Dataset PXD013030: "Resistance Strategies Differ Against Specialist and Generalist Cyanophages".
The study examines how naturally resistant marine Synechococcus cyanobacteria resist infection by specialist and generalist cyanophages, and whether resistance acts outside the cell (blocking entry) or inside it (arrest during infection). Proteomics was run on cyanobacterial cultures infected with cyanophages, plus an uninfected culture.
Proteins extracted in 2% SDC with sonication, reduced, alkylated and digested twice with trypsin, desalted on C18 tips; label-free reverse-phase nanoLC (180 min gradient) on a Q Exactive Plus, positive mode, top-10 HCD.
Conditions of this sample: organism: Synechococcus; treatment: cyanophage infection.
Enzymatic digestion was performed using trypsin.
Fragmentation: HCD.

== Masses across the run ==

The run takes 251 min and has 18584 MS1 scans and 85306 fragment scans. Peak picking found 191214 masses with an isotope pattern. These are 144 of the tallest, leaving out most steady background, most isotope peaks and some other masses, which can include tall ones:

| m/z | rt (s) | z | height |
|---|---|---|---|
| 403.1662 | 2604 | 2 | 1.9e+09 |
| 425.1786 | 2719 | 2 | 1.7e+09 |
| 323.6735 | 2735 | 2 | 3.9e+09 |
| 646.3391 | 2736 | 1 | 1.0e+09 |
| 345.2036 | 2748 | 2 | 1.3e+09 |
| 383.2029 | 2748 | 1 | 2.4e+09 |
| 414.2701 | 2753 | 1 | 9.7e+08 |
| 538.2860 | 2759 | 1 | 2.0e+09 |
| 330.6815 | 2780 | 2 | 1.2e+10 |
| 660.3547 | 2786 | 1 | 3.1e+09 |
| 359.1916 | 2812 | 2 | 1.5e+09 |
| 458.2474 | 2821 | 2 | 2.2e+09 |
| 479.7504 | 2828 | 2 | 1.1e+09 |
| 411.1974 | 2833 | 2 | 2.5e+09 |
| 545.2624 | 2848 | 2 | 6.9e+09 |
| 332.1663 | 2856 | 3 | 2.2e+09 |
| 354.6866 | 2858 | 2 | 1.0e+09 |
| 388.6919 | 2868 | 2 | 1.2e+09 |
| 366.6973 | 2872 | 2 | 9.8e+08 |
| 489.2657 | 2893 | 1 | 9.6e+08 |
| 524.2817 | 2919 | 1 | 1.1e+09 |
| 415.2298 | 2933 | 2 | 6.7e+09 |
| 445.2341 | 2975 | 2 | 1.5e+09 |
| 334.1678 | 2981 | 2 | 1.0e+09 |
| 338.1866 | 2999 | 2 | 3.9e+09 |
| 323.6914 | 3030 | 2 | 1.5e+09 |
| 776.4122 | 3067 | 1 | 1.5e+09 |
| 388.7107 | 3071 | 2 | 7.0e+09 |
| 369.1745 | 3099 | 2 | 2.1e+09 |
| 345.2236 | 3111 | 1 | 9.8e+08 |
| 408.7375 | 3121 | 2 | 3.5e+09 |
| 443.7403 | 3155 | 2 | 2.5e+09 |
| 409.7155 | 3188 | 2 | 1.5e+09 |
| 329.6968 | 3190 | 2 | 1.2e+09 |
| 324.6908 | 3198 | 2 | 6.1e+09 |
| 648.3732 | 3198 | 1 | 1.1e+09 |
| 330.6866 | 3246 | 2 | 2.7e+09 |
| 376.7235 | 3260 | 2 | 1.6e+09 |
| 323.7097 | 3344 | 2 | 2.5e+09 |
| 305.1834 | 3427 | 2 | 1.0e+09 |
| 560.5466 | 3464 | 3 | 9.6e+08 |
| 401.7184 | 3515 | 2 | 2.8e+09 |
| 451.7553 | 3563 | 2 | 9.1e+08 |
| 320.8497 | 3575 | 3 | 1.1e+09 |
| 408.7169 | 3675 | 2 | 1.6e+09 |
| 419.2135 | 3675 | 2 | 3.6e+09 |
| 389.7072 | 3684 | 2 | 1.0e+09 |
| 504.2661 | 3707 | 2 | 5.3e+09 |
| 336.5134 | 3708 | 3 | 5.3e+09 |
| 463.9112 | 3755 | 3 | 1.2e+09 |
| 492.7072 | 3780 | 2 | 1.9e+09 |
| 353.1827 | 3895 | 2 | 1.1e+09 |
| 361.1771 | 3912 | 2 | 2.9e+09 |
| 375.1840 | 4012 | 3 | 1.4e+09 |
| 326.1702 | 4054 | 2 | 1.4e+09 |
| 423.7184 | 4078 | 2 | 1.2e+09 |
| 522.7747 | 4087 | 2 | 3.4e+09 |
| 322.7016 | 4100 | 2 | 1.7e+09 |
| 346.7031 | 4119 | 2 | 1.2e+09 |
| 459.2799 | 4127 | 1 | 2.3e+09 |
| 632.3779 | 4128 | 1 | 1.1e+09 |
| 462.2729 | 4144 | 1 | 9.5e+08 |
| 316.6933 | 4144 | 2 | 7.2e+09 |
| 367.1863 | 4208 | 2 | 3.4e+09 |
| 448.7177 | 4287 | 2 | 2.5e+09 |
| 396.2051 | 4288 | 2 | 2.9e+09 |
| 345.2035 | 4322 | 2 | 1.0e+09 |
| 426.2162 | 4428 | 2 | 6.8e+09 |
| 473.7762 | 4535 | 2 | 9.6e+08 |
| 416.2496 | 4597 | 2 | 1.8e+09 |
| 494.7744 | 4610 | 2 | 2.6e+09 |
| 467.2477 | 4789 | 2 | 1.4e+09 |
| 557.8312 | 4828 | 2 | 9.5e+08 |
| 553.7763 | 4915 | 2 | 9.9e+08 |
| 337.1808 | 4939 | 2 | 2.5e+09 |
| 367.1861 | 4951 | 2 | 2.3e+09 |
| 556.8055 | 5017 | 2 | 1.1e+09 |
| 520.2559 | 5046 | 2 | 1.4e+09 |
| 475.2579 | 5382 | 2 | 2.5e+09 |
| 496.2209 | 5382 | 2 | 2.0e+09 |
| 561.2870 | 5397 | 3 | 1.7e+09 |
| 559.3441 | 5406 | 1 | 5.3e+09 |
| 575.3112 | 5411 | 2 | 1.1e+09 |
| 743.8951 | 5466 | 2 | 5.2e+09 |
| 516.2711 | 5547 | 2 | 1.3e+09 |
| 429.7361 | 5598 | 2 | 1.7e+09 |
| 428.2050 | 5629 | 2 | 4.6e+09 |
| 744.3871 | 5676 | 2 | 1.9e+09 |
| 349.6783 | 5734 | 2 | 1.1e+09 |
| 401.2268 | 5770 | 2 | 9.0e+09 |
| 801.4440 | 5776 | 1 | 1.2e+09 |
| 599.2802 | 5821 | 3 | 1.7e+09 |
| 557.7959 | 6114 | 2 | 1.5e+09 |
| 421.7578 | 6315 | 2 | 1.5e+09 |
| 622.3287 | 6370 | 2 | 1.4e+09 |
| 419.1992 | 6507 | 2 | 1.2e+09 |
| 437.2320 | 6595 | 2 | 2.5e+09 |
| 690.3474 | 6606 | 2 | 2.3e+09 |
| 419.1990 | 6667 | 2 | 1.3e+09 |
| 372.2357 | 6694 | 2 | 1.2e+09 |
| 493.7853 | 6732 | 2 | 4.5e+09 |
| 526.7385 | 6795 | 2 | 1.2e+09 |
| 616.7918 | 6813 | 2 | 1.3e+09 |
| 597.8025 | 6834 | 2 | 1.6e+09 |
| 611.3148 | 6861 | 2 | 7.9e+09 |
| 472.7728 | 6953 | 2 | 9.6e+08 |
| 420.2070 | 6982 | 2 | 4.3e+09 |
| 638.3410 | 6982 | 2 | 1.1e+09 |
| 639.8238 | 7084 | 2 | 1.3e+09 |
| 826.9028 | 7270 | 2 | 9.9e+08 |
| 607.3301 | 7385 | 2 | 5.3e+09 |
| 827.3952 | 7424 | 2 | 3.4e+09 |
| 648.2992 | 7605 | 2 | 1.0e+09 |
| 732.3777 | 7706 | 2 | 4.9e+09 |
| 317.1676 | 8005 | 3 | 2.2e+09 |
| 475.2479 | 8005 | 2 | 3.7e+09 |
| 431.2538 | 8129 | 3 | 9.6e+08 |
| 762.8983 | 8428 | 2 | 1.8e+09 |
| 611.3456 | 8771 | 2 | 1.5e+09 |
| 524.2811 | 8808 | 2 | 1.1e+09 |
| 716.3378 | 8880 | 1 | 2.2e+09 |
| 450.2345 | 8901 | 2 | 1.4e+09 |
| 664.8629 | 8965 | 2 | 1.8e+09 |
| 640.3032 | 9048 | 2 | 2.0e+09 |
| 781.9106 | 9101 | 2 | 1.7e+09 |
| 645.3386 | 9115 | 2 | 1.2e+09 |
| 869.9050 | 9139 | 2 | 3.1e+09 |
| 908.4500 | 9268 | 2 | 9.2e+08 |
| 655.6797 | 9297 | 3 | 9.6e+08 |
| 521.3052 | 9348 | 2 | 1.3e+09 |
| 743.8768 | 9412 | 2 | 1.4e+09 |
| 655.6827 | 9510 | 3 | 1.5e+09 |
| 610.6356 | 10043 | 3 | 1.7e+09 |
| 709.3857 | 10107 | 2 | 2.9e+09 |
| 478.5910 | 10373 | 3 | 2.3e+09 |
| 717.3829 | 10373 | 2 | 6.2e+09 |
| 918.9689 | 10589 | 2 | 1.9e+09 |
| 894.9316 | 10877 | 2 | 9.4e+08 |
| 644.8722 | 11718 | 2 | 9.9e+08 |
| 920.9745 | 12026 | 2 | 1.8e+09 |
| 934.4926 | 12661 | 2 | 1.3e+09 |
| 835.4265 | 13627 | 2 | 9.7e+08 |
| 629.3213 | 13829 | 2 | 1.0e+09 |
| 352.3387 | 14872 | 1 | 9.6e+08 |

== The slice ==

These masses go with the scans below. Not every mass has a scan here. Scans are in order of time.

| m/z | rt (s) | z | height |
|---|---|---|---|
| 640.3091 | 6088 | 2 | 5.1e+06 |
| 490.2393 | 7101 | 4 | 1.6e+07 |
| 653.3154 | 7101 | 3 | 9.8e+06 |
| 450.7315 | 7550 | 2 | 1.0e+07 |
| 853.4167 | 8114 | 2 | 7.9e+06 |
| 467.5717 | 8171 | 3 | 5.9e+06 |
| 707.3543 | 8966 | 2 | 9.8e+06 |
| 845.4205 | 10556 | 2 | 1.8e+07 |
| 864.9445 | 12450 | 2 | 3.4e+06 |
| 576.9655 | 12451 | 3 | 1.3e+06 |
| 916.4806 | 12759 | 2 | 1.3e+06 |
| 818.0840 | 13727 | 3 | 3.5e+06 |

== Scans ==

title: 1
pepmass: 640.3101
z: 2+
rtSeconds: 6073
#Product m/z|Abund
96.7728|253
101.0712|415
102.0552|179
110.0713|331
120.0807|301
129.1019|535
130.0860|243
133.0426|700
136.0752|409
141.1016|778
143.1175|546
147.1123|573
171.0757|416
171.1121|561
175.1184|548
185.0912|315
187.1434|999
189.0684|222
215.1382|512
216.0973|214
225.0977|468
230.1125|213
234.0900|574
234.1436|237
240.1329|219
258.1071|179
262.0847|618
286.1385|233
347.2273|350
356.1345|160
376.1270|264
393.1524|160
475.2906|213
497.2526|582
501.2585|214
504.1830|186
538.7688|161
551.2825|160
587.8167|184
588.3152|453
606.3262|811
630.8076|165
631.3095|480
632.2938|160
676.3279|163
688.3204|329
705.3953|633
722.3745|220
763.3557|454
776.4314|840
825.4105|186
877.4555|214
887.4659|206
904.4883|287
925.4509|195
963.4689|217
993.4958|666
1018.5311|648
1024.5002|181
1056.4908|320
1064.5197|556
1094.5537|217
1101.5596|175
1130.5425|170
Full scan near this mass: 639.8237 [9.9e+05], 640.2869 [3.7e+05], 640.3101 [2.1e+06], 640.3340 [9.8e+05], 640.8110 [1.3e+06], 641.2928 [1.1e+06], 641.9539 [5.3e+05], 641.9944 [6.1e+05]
Rank 1: C(cam)TNQAVMQSLK
Reliability: 99%
Could also be: -
Peak identities: 776.43 y7+, 606.33 y5+, 133.04 a1+, 1018.53 y9+, 705.40 y6+, 262.08 b2+, 234.09 a2+, 147.11 y1+, 129.10 y1-H2O+, 588.32 y5-H2O+, 101.07 immonium Q, 347.23 y3+, 904.49 y8+, 376.13 b3+, 130.09 y1-NH3+, 501.26 y9-NH3++, 475.29 y4+, 887.47 y8-NH3+, 504.18 b4+, 1101.56 y10-H2O+, 551.28 y10-H2O++

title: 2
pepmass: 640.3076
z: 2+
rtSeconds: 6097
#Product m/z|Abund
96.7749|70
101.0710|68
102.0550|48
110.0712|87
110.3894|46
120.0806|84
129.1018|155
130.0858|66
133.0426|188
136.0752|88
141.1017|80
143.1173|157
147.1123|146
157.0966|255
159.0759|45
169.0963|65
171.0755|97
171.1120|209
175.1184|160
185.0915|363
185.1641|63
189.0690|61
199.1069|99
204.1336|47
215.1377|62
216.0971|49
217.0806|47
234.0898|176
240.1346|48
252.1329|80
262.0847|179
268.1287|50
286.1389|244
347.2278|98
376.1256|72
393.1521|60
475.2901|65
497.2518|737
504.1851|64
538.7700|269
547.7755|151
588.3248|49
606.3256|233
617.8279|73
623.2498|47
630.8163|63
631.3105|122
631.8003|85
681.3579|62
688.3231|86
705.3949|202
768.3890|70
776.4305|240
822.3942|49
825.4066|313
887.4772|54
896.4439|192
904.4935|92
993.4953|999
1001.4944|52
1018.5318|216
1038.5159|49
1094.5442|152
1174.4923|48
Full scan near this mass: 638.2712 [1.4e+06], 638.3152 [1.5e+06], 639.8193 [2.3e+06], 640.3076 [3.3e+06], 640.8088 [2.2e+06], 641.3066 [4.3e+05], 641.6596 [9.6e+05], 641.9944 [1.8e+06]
The same precursor as scan 1 and at about the same time. The peaks in common include scan 1's y1+, y3+, y4+, y5+, y6+, y7+, y8+ and y9+.
Rank 1: C(cam)TNQAVMQSLK
Reliability: 99%
Could also be: -
Peak identities: 776.43 y7+, 606.33 y5+, 1018.53 y9+, 705.39 y6+, 133.04 a1+, 262.08 b2+, 234.09 a2+, 129.10 y1-H2O+, 147.11 y1+, 347.23 y3+, 904.49 y8+, 631.80 precursor-NH3++, 376.13 b3+, 101.07 immonium Q, 130.09 y1-NH3+, 475.29 y4+, 504.19 b4+

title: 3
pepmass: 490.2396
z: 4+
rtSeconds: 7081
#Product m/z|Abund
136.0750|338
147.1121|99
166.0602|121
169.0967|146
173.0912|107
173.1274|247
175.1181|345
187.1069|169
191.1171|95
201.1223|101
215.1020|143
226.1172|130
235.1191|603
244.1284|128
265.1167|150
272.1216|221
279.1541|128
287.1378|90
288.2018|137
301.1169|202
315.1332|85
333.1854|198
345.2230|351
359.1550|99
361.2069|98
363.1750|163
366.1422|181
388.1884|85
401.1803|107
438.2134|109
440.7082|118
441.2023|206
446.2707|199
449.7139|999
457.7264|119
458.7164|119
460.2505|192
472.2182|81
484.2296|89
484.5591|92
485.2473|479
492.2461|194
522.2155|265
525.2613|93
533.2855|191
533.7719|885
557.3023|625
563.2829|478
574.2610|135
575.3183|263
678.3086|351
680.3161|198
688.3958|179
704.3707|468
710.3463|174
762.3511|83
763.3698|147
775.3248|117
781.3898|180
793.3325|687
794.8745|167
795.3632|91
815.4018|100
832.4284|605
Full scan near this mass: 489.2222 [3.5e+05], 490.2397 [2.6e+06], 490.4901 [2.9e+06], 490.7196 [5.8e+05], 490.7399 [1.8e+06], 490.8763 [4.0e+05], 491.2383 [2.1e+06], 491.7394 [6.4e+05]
Rank 1: VDGVYDKDPHQFPDAVR
Reliability: 99%
Could also be: -
Peak identities: 533.77 y9++, 557.30 y5+, 832.43 y7+, 485.25 y8++, 704.37 y6+, 345.22 y3+, 175.12 y1+, 136.08 immonium Y, 522.22 internal YDKD, 272.12 b3+, 460.25 y4+, 187.11 a2+, 363.18 internal PHQ, 215.10 b2+, 244.13 a3+, 279.15 y5++, 815.40 y7-NH3+, 359.16 internal DKD, 525.26 y9-NH3++

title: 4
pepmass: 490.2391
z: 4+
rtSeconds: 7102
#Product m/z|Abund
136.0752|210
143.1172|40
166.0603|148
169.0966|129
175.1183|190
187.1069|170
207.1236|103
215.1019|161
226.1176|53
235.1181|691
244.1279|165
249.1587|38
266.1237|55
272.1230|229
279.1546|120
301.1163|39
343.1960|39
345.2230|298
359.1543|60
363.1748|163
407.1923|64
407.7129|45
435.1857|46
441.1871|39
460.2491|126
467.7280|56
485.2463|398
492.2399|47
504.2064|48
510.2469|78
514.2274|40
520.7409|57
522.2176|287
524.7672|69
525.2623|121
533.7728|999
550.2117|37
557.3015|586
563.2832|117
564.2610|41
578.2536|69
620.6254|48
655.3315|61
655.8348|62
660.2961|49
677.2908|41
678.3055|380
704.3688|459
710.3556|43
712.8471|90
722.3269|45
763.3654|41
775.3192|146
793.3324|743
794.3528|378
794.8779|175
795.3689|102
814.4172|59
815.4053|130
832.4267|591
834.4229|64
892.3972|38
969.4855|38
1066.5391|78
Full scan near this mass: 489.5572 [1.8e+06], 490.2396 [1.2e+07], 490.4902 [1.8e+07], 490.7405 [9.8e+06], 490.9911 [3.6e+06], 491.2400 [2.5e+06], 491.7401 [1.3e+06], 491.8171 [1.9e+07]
The same precursor as scan 3 and at about the same time. Recurring here: that scan's y3+, y4+, y5+, y5++, y6+, y7+, y8++ and y9++.
Rank 1: VDGVYDKDPHQFPDAVR
Reliability: 99%
Could also be: -
Peak identities: 533.77 y9++, 235.12 internal PH, 832.43 y7+, 557.30 y5+, 704.37 y6+, 485.25 y8++, 345.22 y3+, 522.22 internal YDKD, 272.12 b3+, 136.08 immonium Y, 175.12 y1+, 187.11 a2+, 244.13 a3+, 363.17 internal PHQ, 215.10 b2+, 815.41 y7-NH3+, 460.25 y4+, 525.26 y9-NH3++, 279.15 y5++, 207.12 internal PH-CO, 712.85 y12++, 510.25 internal PHQF, 1066.54 y9+, 524.77 y9-H2O++, 407.19 internal YDK, 655.83 y11++ isotope, 655.33 y11++, 359.15 internal DKD, 814.42 y7-H2O+, 266.12 internal HQ, 435.19 internal DGVY, 407.71 y7-H2O++, 722.33 internal PHQFPD, 892.40 b8+, 969.49 y8+

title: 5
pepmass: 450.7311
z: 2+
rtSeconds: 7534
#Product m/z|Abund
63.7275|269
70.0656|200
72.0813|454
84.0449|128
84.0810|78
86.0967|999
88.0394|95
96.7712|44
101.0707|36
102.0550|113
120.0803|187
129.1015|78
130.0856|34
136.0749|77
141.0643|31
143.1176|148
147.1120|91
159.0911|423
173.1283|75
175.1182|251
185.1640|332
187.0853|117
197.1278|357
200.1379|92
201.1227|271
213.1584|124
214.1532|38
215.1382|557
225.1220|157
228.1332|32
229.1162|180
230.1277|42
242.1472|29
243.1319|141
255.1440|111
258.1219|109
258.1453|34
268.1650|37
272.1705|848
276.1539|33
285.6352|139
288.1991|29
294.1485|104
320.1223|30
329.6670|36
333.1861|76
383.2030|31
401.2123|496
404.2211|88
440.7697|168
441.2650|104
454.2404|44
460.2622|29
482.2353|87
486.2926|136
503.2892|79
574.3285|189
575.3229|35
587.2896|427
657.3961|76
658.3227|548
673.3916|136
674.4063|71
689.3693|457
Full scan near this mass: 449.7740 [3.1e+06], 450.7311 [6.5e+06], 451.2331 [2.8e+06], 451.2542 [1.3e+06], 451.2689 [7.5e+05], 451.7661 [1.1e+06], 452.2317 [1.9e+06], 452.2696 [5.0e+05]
Rank 1: ELAWQ(deam)PR
Reliability: 99%
Could also be: -
Peak identities: 86.10 immonium L/I, 272.17 y2+, 215.14 a2+, 658.32 y5+, 401.21 y3+, 587.29 y4+, 159.09 immonium W, 175.12 y1+, 70.07 immonium P, 225.12 b2-H2O+, 243.13 b2+, 285.64 y4-NH3++, 84.04 immonium E-H2O, 102.06 a1+, 255.14 y2-NH3+, 258.12 internal AW, 294.15 y4++, 482.24 b4-H2O+, 230.13 internal AW-CO, 329.67 y5++, 383.20 y3-H2O+

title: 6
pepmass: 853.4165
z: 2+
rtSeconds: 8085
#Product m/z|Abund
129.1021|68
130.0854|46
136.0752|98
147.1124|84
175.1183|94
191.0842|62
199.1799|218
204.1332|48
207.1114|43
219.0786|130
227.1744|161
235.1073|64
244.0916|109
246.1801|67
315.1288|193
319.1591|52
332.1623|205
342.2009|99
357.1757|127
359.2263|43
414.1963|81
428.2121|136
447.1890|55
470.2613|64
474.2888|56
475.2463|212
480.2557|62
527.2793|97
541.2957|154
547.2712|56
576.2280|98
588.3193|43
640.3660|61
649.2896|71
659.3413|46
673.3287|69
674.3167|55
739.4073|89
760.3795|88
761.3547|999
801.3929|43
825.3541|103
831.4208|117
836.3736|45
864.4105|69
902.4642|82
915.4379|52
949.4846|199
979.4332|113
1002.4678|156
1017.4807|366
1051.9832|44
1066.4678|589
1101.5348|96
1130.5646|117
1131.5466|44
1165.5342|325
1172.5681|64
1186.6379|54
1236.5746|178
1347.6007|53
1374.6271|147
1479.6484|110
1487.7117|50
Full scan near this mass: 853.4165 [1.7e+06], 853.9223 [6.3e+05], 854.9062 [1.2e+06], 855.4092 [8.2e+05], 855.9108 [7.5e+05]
Rank 1: ILDQSVADM(ox)QS(fo)DLVK
Reliability: 85%
Could also be: none of these (15%)
Peak identities: 199.18 a2+, 1236.57 y11+, 227.17 b2+, 979.43 y8+, 1479.65 y13+, 342.20 b3+, 147.11 y1+, 864.41 y7+, 129.10 y1-H2O+, 246.18 y2+, 1172.57 y11-CH4SO+, 470.26 b4+, 474.29 y4+, 1347.60 y12-NH3+, 915.44 y8-CH4SO+, 130.09 y1-NH3+

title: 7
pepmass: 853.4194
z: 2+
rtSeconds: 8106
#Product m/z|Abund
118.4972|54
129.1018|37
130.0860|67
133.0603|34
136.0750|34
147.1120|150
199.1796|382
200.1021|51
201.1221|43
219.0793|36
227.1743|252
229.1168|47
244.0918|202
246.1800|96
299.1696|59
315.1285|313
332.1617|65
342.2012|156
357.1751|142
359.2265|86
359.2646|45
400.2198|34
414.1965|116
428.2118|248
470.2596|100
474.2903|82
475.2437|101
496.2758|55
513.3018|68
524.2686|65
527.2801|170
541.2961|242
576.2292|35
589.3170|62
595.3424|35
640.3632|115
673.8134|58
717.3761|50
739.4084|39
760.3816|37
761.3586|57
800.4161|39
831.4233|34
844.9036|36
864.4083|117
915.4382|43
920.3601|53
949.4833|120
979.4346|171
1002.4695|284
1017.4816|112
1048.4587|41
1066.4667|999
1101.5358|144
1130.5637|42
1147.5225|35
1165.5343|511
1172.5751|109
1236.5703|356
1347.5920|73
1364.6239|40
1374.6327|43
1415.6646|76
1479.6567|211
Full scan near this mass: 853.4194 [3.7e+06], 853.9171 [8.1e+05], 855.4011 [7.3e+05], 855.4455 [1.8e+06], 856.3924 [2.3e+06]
Same precursor as scan 6 and at about the same time. Shared peaks include scan 6's b4+, y1+, y2+, y4+, y7+, y8+, y11+ and y13+.
Rank 1: ILDQSVADM(ox)QS(fo)DLVK
Reliability: 90%
Could also be: -
Peak identities: 199.18 a2+, 1236.57 y11+, 227.17 b2+, 1479.66 y13+, 979.43 y8+, 342.20 b3+, 147.11 y1+, 357.18 internal LDQ, 864.41 y7+, 1172.58 y11-CH4SO+, 470.26 b4+, 246.18 y2+, 474.29 y4+, 1415.66 y13-CH4SO+, 130.09 y1-NH3+, 589.32 y5+, 673.81 y12-H2O++, 717.38 y6+, 359.26 y3+, 915.44 y8-CH4SO+, 1364.62 y12+, 800.42 y7-CH4SO+, 129.10 y1-H2O+, 844.90 precursor-NH3++

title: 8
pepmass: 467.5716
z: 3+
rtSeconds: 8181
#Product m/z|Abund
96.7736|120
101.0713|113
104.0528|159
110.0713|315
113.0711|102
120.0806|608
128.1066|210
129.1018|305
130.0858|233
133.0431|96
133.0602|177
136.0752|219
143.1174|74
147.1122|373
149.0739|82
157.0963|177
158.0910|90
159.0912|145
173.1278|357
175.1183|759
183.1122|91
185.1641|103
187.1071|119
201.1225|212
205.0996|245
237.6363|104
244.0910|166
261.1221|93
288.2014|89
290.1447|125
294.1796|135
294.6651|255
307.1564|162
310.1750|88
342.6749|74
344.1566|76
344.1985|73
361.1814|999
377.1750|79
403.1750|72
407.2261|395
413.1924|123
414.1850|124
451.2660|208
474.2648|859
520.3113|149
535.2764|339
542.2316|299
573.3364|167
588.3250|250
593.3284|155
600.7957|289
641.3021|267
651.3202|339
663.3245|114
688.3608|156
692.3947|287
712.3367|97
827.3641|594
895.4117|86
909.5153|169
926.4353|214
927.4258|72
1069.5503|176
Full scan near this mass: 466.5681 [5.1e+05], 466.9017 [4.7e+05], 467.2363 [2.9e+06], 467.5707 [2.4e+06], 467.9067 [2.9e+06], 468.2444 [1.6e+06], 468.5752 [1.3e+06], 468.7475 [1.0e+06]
Rank 1: VTMC(cam)GK(cam)FLPYK
Reliability: 70%
Could also be: none of these (30%)
Peak identities: 120.08 immonium F, 407.23 y3+, 147.11 y1+, 173.13 a2+, 535.28 y8++, 651.32 y10++, 129.10 y1-H2O+, 600.80 y9++, 130.09 y1-NH3+, 136.08 immonium Y, 201.12 b2+, 1069.55 y8+, 909.52 y7+, 104.05 immonium M, 520.31 y4+, 133.04 immonium C(cam), 183.11 b2-H2O+, 310.18 y2+, 403.18 internal C(cam)GK(cam)

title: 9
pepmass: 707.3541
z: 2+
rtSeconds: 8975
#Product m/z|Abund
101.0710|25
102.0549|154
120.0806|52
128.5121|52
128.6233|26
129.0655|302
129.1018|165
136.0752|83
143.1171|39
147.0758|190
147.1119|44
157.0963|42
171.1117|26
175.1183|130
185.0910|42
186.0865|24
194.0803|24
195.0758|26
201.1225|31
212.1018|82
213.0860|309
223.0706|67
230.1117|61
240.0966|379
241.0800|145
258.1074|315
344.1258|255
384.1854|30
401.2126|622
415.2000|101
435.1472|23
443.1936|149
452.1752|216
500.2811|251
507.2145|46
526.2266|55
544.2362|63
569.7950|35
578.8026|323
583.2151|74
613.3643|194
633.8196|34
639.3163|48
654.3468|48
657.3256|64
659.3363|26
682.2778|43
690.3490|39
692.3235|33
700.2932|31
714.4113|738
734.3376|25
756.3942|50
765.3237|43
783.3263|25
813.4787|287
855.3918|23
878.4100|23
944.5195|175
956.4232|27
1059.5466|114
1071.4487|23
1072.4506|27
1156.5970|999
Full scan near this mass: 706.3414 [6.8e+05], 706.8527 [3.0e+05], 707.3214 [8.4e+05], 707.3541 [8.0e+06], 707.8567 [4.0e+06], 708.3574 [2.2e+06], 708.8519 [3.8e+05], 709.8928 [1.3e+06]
Rank 1: EQPDMVTLVPER
Reliability: 99%
Could also be: -
Peak identities: 1156.60 y10+, 714.41 y6+, 401.21 y3+, 240.10 b2-H2O+, 578.80 y10++, 258.11 b2+, 213.09 internal PD, 813.48 y7+, 344.13 internal PDM, 500.28 y4+, 452.18 b4-H2O+, 613.36 y5+, 944.52 y8+, 102.05 a1+, 443.19 internal PDMV, 241.08 b2-NH3+, 175.12 y1+, 1059.55 y9+, 583.22 b5-H2O+, 657.33 internal PDMVTL, 230.11 a2+, 682.28 b6-H2O+, 185.09 internal PD-CO, 569.80 y10-H2O++, 201.12 internal VT, 700.29 b6+, 384.19 y3-NH3+, 783.33 b7-H2O+, 101.07 immonium Q

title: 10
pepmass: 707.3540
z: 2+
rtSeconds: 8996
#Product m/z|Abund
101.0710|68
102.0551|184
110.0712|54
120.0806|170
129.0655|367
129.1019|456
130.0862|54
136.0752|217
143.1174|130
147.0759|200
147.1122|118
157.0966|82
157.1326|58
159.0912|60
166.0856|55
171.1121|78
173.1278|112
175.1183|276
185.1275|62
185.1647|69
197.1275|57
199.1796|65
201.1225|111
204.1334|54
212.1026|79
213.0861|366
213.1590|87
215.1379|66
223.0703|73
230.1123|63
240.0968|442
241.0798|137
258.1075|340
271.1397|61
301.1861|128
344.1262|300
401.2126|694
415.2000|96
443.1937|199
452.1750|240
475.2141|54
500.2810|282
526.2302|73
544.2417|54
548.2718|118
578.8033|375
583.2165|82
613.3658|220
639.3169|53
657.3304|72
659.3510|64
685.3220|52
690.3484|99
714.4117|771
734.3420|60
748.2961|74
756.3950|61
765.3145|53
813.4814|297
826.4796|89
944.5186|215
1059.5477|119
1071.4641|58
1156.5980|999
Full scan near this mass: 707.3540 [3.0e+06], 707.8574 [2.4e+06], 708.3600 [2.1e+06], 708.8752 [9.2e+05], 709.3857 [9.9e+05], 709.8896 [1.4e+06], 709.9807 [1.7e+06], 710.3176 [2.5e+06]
Same precursor as scan 9 and at about the same time. Shared peaks include that scan's y4+, y5+, y6+, y7+, y8+, y9+, y10+ and y10++.
Rank 1: EQPDMVTLVPER
Reliability: 99%
Could also be: -
Peak identities: 1156.60 y10+, 714.41 y6+, 401.21 y3+, 240.10 b2-H2O+, 578.80 y10++, 213.09 internal PD, 258.11 b2+, 344.13 internal PDM, 813.48 y7+, 500.28 y4+, 175.12 y1+, 452.18 b4-H2O+, 613.37 y5+, 944.52 y8+, 443.19 internal PDMV, 102.06 a1+, 241.08 b2-NH3+, 1059.55 y9+, 173.13 internal VT-CO, 201.12 internal VT, 213.16 internal LV, 583.22 b5-H2O+, 185.16 internal LV-CO, 101.07 immonium Q, 215.14 internal TL, 230.11 a2+, 197.13 internal VP, 544.24 internal PDMVT

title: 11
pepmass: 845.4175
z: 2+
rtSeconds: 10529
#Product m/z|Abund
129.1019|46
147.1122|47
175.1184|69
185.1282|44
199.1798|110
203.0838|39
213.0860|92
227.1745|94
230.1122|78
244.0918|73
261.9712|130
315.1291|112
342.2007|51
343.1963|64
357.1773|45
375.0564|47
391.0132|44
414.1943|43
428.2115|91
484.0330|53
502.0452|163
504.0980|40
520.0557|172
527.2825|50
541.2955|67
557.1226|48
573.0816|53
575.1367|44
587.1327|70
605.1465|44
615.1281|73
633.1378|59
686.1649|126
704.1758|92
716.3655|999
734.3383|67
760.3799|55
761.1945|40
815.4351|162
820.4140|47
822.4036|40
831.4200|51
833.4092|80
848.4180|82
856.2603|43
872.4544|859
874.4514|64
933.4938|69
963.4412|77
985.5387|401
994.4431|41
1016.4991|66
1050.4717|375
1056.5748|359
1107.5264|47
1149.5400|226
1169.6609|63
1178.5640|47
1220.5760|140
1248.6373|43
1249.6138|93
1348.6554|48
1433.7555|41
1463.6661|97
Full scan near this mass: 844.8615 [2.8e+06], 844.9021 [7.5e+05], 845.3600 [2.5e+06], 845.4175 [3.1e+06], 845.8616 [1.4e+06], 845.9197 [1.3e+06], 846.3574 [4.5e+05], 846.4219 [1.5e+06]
Rank 1: ILDQSVADMQS(fo)DLVK
Reliability: 35%
Could also be: none of these (65%)
Peak identities: 1220.58 y11+, 199.18 a2+, 1463.67 y13+, 227.17 b2+, 848.42 y7+, 963.44 y8+, 342.20 b3+, 147.11 y1+, 129.10 y1-H2O+

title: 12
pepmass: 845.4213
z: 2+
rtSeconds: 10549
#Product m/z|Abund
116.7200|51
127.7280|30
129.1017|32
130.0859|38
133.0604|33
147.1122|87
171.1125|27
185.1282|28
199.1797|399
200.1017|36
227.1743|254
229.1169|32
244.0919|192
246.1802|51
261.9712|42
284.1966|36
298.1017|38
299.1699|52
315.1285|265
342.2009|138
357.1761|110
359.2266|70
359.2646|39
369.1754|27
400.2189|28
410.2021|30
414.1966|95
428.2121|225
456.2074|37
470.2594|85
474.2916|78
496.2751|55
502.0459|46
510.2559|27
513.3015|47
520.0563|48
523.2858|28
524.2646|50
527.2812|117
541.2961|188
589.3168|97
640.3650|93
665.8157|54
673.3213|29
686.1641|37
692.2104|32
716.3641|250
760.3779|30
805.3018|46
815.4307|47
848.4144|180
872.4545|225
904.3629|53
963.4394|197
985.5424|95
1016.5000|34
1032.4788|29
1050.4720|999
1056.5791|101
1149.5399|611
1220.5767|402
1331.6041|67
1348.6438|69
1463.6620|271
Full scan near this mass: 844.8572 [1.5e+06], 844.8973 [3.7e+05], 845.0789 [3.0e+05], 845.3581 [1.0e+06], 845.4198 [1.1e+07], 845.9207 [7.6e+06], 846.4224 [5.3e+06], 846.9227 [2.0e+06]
Against scan 6, the neutral mass is about 15.99 Da lighter. Recurring here: that scan's b2+, b3+, b4+, y1+, y2+ and y4+. Moved by the same mass: that scan's y7+ to 848.41, y8+ to 963.44, y11+ to 1220.58, y13+ to 1463.66.
Rank 1: ILDQSVADMQS(fo)DLVK
Reliability: 90%
Could also be: -
Peak identities: 1220.58 y11+, 199.18 a2+, 1463.66 y13+, 227.17 b2+, 963.44 y8+, 848.41 y7+, 342.20 b3+, 357.18 internal LDQ, 589.32 y5+, 147.11 y1+, 470.26 b4+, 474.29 y4+, 1348.64 y12+, 665.82 y12-H2O++, 246.18 y2+, 359.26 y3+, 130.09 y1-NH3+, 129.10 y1-H2O+

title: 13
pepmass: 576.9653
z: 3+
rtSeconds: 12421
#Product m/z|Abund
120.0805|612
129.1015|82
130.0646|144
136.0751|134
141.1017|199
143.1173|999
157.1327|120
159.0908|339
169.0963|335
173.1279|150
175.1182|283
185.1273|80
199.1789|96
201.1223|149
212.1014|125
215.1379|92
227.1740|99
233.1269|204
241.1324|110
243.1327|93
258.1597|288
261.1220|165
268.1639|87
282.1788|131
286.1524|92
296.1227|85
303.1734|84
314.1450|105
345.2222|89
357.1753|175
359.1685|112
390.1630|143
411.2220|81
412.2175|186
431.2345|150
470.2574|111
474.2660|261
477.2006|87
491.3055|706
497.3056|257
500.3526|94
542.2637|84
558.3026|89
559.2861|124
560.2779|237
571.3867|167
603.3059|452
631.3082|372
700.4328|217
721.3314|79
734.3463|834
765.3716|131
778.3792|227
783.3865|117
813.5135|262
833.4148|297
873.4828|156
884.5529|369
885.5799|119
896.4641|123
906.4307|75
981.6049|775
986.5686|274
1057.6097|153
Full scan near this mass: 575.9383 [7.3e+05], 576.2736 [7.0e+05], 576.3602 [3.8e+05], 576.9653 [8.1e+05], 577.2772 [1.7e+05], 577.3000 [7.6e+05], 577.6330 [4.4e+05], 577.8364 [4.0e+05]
Rank 1: IENLPESLVMEEVAR
Reliability: 99%
Could also be: -
Peak identities: 734.35 y6+, 603.31 y5+, 833.41 y7+, 175.12 y1+, 474.27 y4+, 357.18 b3+, 765.37 b7-H2O+, 896.46 b8+, 783.39 b7+, 470.26 b4+, 243.13 b2+, 215.14 a2+, 345.22 y3+

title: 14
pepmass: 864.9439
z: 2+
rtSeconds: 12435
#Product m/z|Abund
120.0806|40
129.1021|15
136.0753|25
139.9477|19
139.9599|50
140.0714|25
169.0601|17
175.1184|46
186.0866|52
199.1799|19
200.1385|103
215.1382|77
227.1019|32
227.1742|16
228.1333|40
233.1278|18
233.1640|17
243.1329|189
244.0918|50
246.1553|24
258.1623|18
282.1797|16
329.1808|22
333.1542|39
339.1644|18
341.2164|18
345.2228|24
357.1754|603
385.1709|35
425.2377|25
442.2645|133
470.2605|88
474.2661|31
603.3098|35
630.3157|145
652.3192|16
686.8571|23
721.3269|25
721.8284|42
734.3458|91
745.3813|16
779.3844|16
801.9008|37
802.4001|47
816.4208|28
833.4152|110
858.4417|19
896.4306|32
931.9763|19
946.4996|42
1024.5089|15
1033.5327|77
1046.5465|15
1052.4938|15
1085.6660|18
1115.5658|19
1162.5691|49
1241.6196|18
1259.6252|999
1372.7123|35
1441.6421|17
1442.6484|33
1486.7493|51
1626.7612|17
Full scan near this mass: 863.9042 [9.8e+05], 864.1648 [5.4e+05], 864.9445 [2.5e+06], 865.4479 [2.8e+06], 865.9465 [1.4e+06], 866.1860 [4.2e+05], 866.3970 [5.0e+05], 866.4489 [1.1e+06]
The same neutral mass as scan 13, in a different charge state and at about the same time. The peaks in common include that scan's b3+, b4+, y1+, y3+, y4+, y5+, y6+ and y7+.
Rank 1: IENLPESLVMEEVAR
Reliability: 99%
Could also be: -
Peak identities: 1259.63 y11+, 357.18 b3+, 243.13 b2+, 630.32 y11++, 442.26 a4+, 833.42 y7+, 200.14 internal NL-CO, 734.35 y6+, 470.26 b4+, 1033.53 y9+, 215.14 a2+, 1486.75 y13+, 244.09 internal EN, 1162.57 y10+, 175.12 y1+, 946.50 y8+, 228.13 internal NL, 603.31 y5+, 1372.71 y12+, 227.10 internal PE, 474.27 y4+, 246.16 y2+, 345.22 y3+, 686.86 y12++, 329.18 a3+, 339.16 b3-H2O+, 1241.62 y11-H2O+

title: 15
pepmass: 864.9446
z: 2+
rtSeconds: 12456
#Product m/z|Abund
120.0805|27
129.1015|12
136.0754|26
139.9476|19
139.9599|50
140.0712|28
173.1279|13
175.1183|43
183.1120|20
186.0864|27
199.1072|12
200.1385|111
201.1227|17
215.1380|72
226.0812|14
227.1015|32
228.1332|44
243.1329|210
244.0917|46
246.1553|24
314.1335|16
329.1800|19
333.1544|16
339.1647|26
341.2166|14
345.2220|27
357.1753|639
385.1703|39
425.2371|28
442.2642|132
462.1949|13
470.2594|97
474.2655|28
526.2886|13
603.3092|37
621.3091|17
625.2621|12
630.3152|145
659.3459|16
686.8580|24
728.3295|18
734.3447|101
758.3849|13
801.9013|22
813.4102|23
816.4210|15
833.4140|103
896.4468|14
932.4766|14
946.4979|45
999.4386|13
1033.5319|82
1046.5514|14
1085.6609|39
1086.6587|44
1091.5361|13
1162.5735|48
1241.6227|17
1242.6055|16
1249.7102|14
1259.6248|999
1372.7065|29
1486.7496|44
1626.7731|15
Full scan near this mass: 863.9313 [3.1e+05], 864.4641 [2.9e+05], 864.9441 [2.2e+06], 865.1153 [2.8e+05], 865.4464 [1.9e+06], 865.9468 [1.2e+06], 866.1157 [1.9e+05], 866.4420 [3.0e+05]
The same neutral mass as scan 13, at another charge. Shared peaks include scan 13's b3+, b4+, y1+, y3+, y4+, y5+, y6+ and y7+.
Rank 1: IENLPESLVMEEVAR
Reliability: 99%
Could also be: -
Peak identities: 1259.62 y11+, 357.18 b3+, 243.13 b2+, 630.32 y11++, 442.26 a4+, 200.14 internal NL-CO, 833.41 y7+, 734.34 y6+, 470.26 b4+, 1033.53 y9+, 215.14 a2+, 1162.57 y10+, 244.09 internal EN, 946.50 y8+, 1486.75 y13+, 228.13 internal NL, 175.12 y1+, 603.31 y5+, 227.10 internal PE, 1372.71 y12+, 474.27 y4+, 345.22 y3+, 339.16 b3-H2O+, 246.16 y2+, 686.86 y12++, 183.11 internal SL-H2O, 329.18 a3+, 1241.62 y11-H2O+, 201.12 internal SL, 621.31 y11-H2O++, 1242.61 y11-NH3+, 314.13 internal PES, 226.08 internal EN-H2O, 526.29 internal PESLV, 173.13 internal SL-CO, 199.11 internal PE-CO

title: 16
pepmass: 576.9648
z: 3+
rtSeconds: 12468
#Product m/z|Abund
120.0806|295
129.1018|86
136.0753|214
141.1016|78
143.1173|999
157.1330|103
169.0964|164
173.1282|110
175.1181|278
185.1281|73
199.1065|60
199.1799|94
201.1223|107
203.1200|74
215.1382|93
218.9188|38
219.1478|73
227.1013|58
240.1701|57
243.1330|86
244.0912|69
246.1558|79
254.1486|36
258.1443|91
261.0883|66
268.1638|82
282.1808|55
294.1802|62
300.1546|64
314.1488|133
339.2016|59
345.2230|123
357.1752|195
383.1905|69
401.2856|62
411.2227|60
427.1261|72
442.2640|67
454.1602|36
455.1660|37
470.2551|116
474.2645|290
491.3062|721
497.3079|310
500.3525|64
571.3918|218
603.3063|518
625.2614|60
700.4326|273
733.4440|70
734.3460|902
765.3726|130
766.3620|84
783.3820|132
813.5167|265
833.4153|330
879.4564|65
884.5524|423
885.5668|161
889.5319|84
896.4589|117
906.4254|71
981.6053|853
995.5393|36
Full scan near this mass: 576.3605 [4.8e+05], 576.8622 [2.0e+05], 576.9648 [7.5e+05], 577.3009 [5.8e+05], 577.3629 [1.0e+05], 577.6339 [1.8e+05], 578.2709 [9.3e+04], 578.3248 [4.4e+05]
Same neutral mass as scan 14, in a different charge state. The peaks in common include that scan's b4+, y1+, y2+, y3+, y4+, y5+, y6+ and y7+.
Rank 1: IENLPESLVMEEVAR
Reliability: 99%
Could also be: -
Peak identities: 734.35 y6+, 603.31 y5+, 833.42 y7+, 474.26 y4+, 175.12 y1+, 357.18 b3+, 783.38 b7+, 765.37 b7-H2O+, 345.22 y3+, 470.26 b4+, 215.14 a2+, 243.13 b2+, 766.36 b7-NH3+, 246.16 y2+, 442.26 a4+, 300.15 internal EVA, 995.54 b9+

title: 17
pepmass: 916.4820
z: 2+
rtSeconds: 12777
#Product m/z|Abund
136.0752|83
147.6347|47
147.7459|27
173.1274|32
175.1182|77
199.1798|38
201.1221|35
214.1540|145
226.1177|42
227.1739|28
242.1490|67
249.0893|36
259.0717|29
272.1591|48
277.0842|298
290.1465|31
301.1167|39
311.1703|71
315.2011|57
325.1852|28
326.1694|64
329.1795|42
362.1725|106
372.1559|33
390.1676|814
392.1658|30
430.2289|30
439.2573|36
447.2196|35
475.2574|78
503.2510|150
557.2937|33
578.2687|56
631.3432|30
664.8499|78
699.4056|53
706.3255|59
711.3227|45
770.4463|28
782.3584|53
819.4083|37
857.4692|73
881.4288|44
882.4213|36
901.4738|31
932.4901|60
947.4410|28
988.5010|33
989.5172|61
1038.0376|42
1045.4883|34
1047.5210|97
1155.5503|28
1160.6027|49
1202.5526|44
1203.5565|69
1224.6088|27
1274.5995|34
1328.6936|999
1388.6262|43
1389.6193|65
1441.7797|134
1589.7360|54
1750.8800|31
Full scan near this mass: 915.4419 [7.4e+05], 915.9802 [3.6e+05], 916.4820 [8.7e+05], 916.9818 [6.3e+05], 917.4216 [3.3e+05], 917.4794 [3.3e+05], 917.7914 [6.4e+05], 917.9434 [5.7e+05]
Rank 1: M(ox)EIIPAIDLLQGSC(cam)VR isolated at M+1
Reliability: 90%
Could also be: -
Peak identities: 1328.69 y12+, 390.17 b3+, 277.08 b2+, 503.25 b4+, 214.15 internal LQ-CO, 1441.78 y13+, 362.17 a3+, 1047.52 y9+, 664.85 y12++, 475.26 a4+, 175.12 y1+, 242.15 internal LQ, 326.17 b3-CH4SO+, 932.49 y8+, 706.33 y6+, 578.27 y5+, 1160.60 y10+, 199.18 internal II-CO, 819.41 y7+, 249.09 a2+, 372.16 b3-H2O+, 259.07 b2-H2O+, 227.17 internal II

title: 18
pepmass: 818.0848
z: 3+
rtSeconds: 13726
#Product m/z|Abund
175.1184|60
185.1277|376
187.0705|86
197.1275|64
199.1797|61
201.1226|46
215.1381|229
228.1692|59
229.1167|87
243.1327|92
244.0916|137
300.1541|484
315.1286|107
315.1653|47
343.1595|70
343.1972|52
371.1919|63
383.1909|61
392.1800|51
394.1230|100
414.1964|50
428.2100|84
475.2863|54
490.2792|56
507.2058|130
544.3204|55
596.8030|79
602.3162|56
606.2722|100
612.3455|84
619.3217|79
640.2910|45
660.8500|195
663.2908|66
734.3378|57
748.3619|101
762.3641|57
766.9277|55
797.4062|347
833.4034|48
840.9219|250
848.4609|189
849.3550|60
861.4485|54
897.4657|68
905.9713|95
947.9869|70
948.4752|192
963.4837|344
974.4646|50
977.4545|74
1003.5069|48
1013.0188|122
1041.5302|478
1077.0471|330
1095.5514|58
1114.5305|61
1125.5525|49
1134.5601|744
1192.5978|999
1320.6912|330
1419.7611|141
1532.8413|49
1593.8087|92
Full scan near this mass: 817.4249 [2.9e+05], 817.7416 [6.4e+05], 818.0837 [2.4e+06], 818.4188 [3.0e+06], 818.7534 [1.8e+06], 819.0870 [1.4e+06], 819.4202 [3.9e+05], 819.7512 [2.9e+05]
Rank 1: ALDAGVDDYLIKPFSIDELMAR
Reliability: 99%
Could also be: -
Peak identities: 1134.56 y20++, 300.15 b3+, 1041.53 y18++, 185.13 b2+, 963.48 y16++, 1077.05 y19++, 215.14 internal EL-CO, 848.46 y14++, 1419.76 y12+, 244.09 internal DAG, 507.21 internal DDYL, 1013.02 y17++, 394.12 internal DDY, 905.97 y15++, 243.13 internal EL, 229.12 internal LD, 187.07 internal DA, 428.21 b5+, 619.32 y5+, 343.16 internal DAGV, 897.47 y15-NH3++, 371.19 b4+, 175.12 y1+, 490.28 y4+, 766.93 y13++, 343.20 a4+, 392.18 internal DYL, 1125.55 y20-H2O++, 1532.84 y13+, 201.12 internal SI

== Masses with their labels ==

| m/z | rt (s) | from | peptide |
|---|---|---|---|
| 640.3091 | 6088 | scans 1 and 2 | C(cam)TNQAVMQSLK |
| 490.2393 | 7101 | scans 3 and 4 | VDGVYDKDPHQFPDAVR |
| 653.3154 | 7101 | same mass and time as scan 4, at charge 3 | VDGVYDKDPHQFPDAVR |
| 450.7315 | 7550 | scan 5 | ELAWQ(deam)PR |
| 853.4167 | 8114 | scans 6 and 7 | ILDQSVADM(ox)QS(fo)DLVK |
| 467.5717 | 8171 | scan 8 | VTMC(cam)GK(cam)FLPYK (uncertain) |
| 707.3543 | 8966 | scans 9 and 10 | EQPDMVTLVPER |
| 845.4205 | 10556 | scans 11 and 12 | ILDQSVADMQS(fo)DLVK |
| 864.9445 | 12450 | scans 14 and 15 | IENLPESLVMEEVAR |
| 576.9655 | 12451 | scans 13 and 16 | IENLPESLVMEEVAR |
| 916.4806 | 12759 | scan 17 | M(ox)EIIPAIDLLQGSC(cam)VR isolated at M+1 |
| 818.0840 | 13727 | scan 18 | ALDAGVDDYLIKPFSIDELMAR |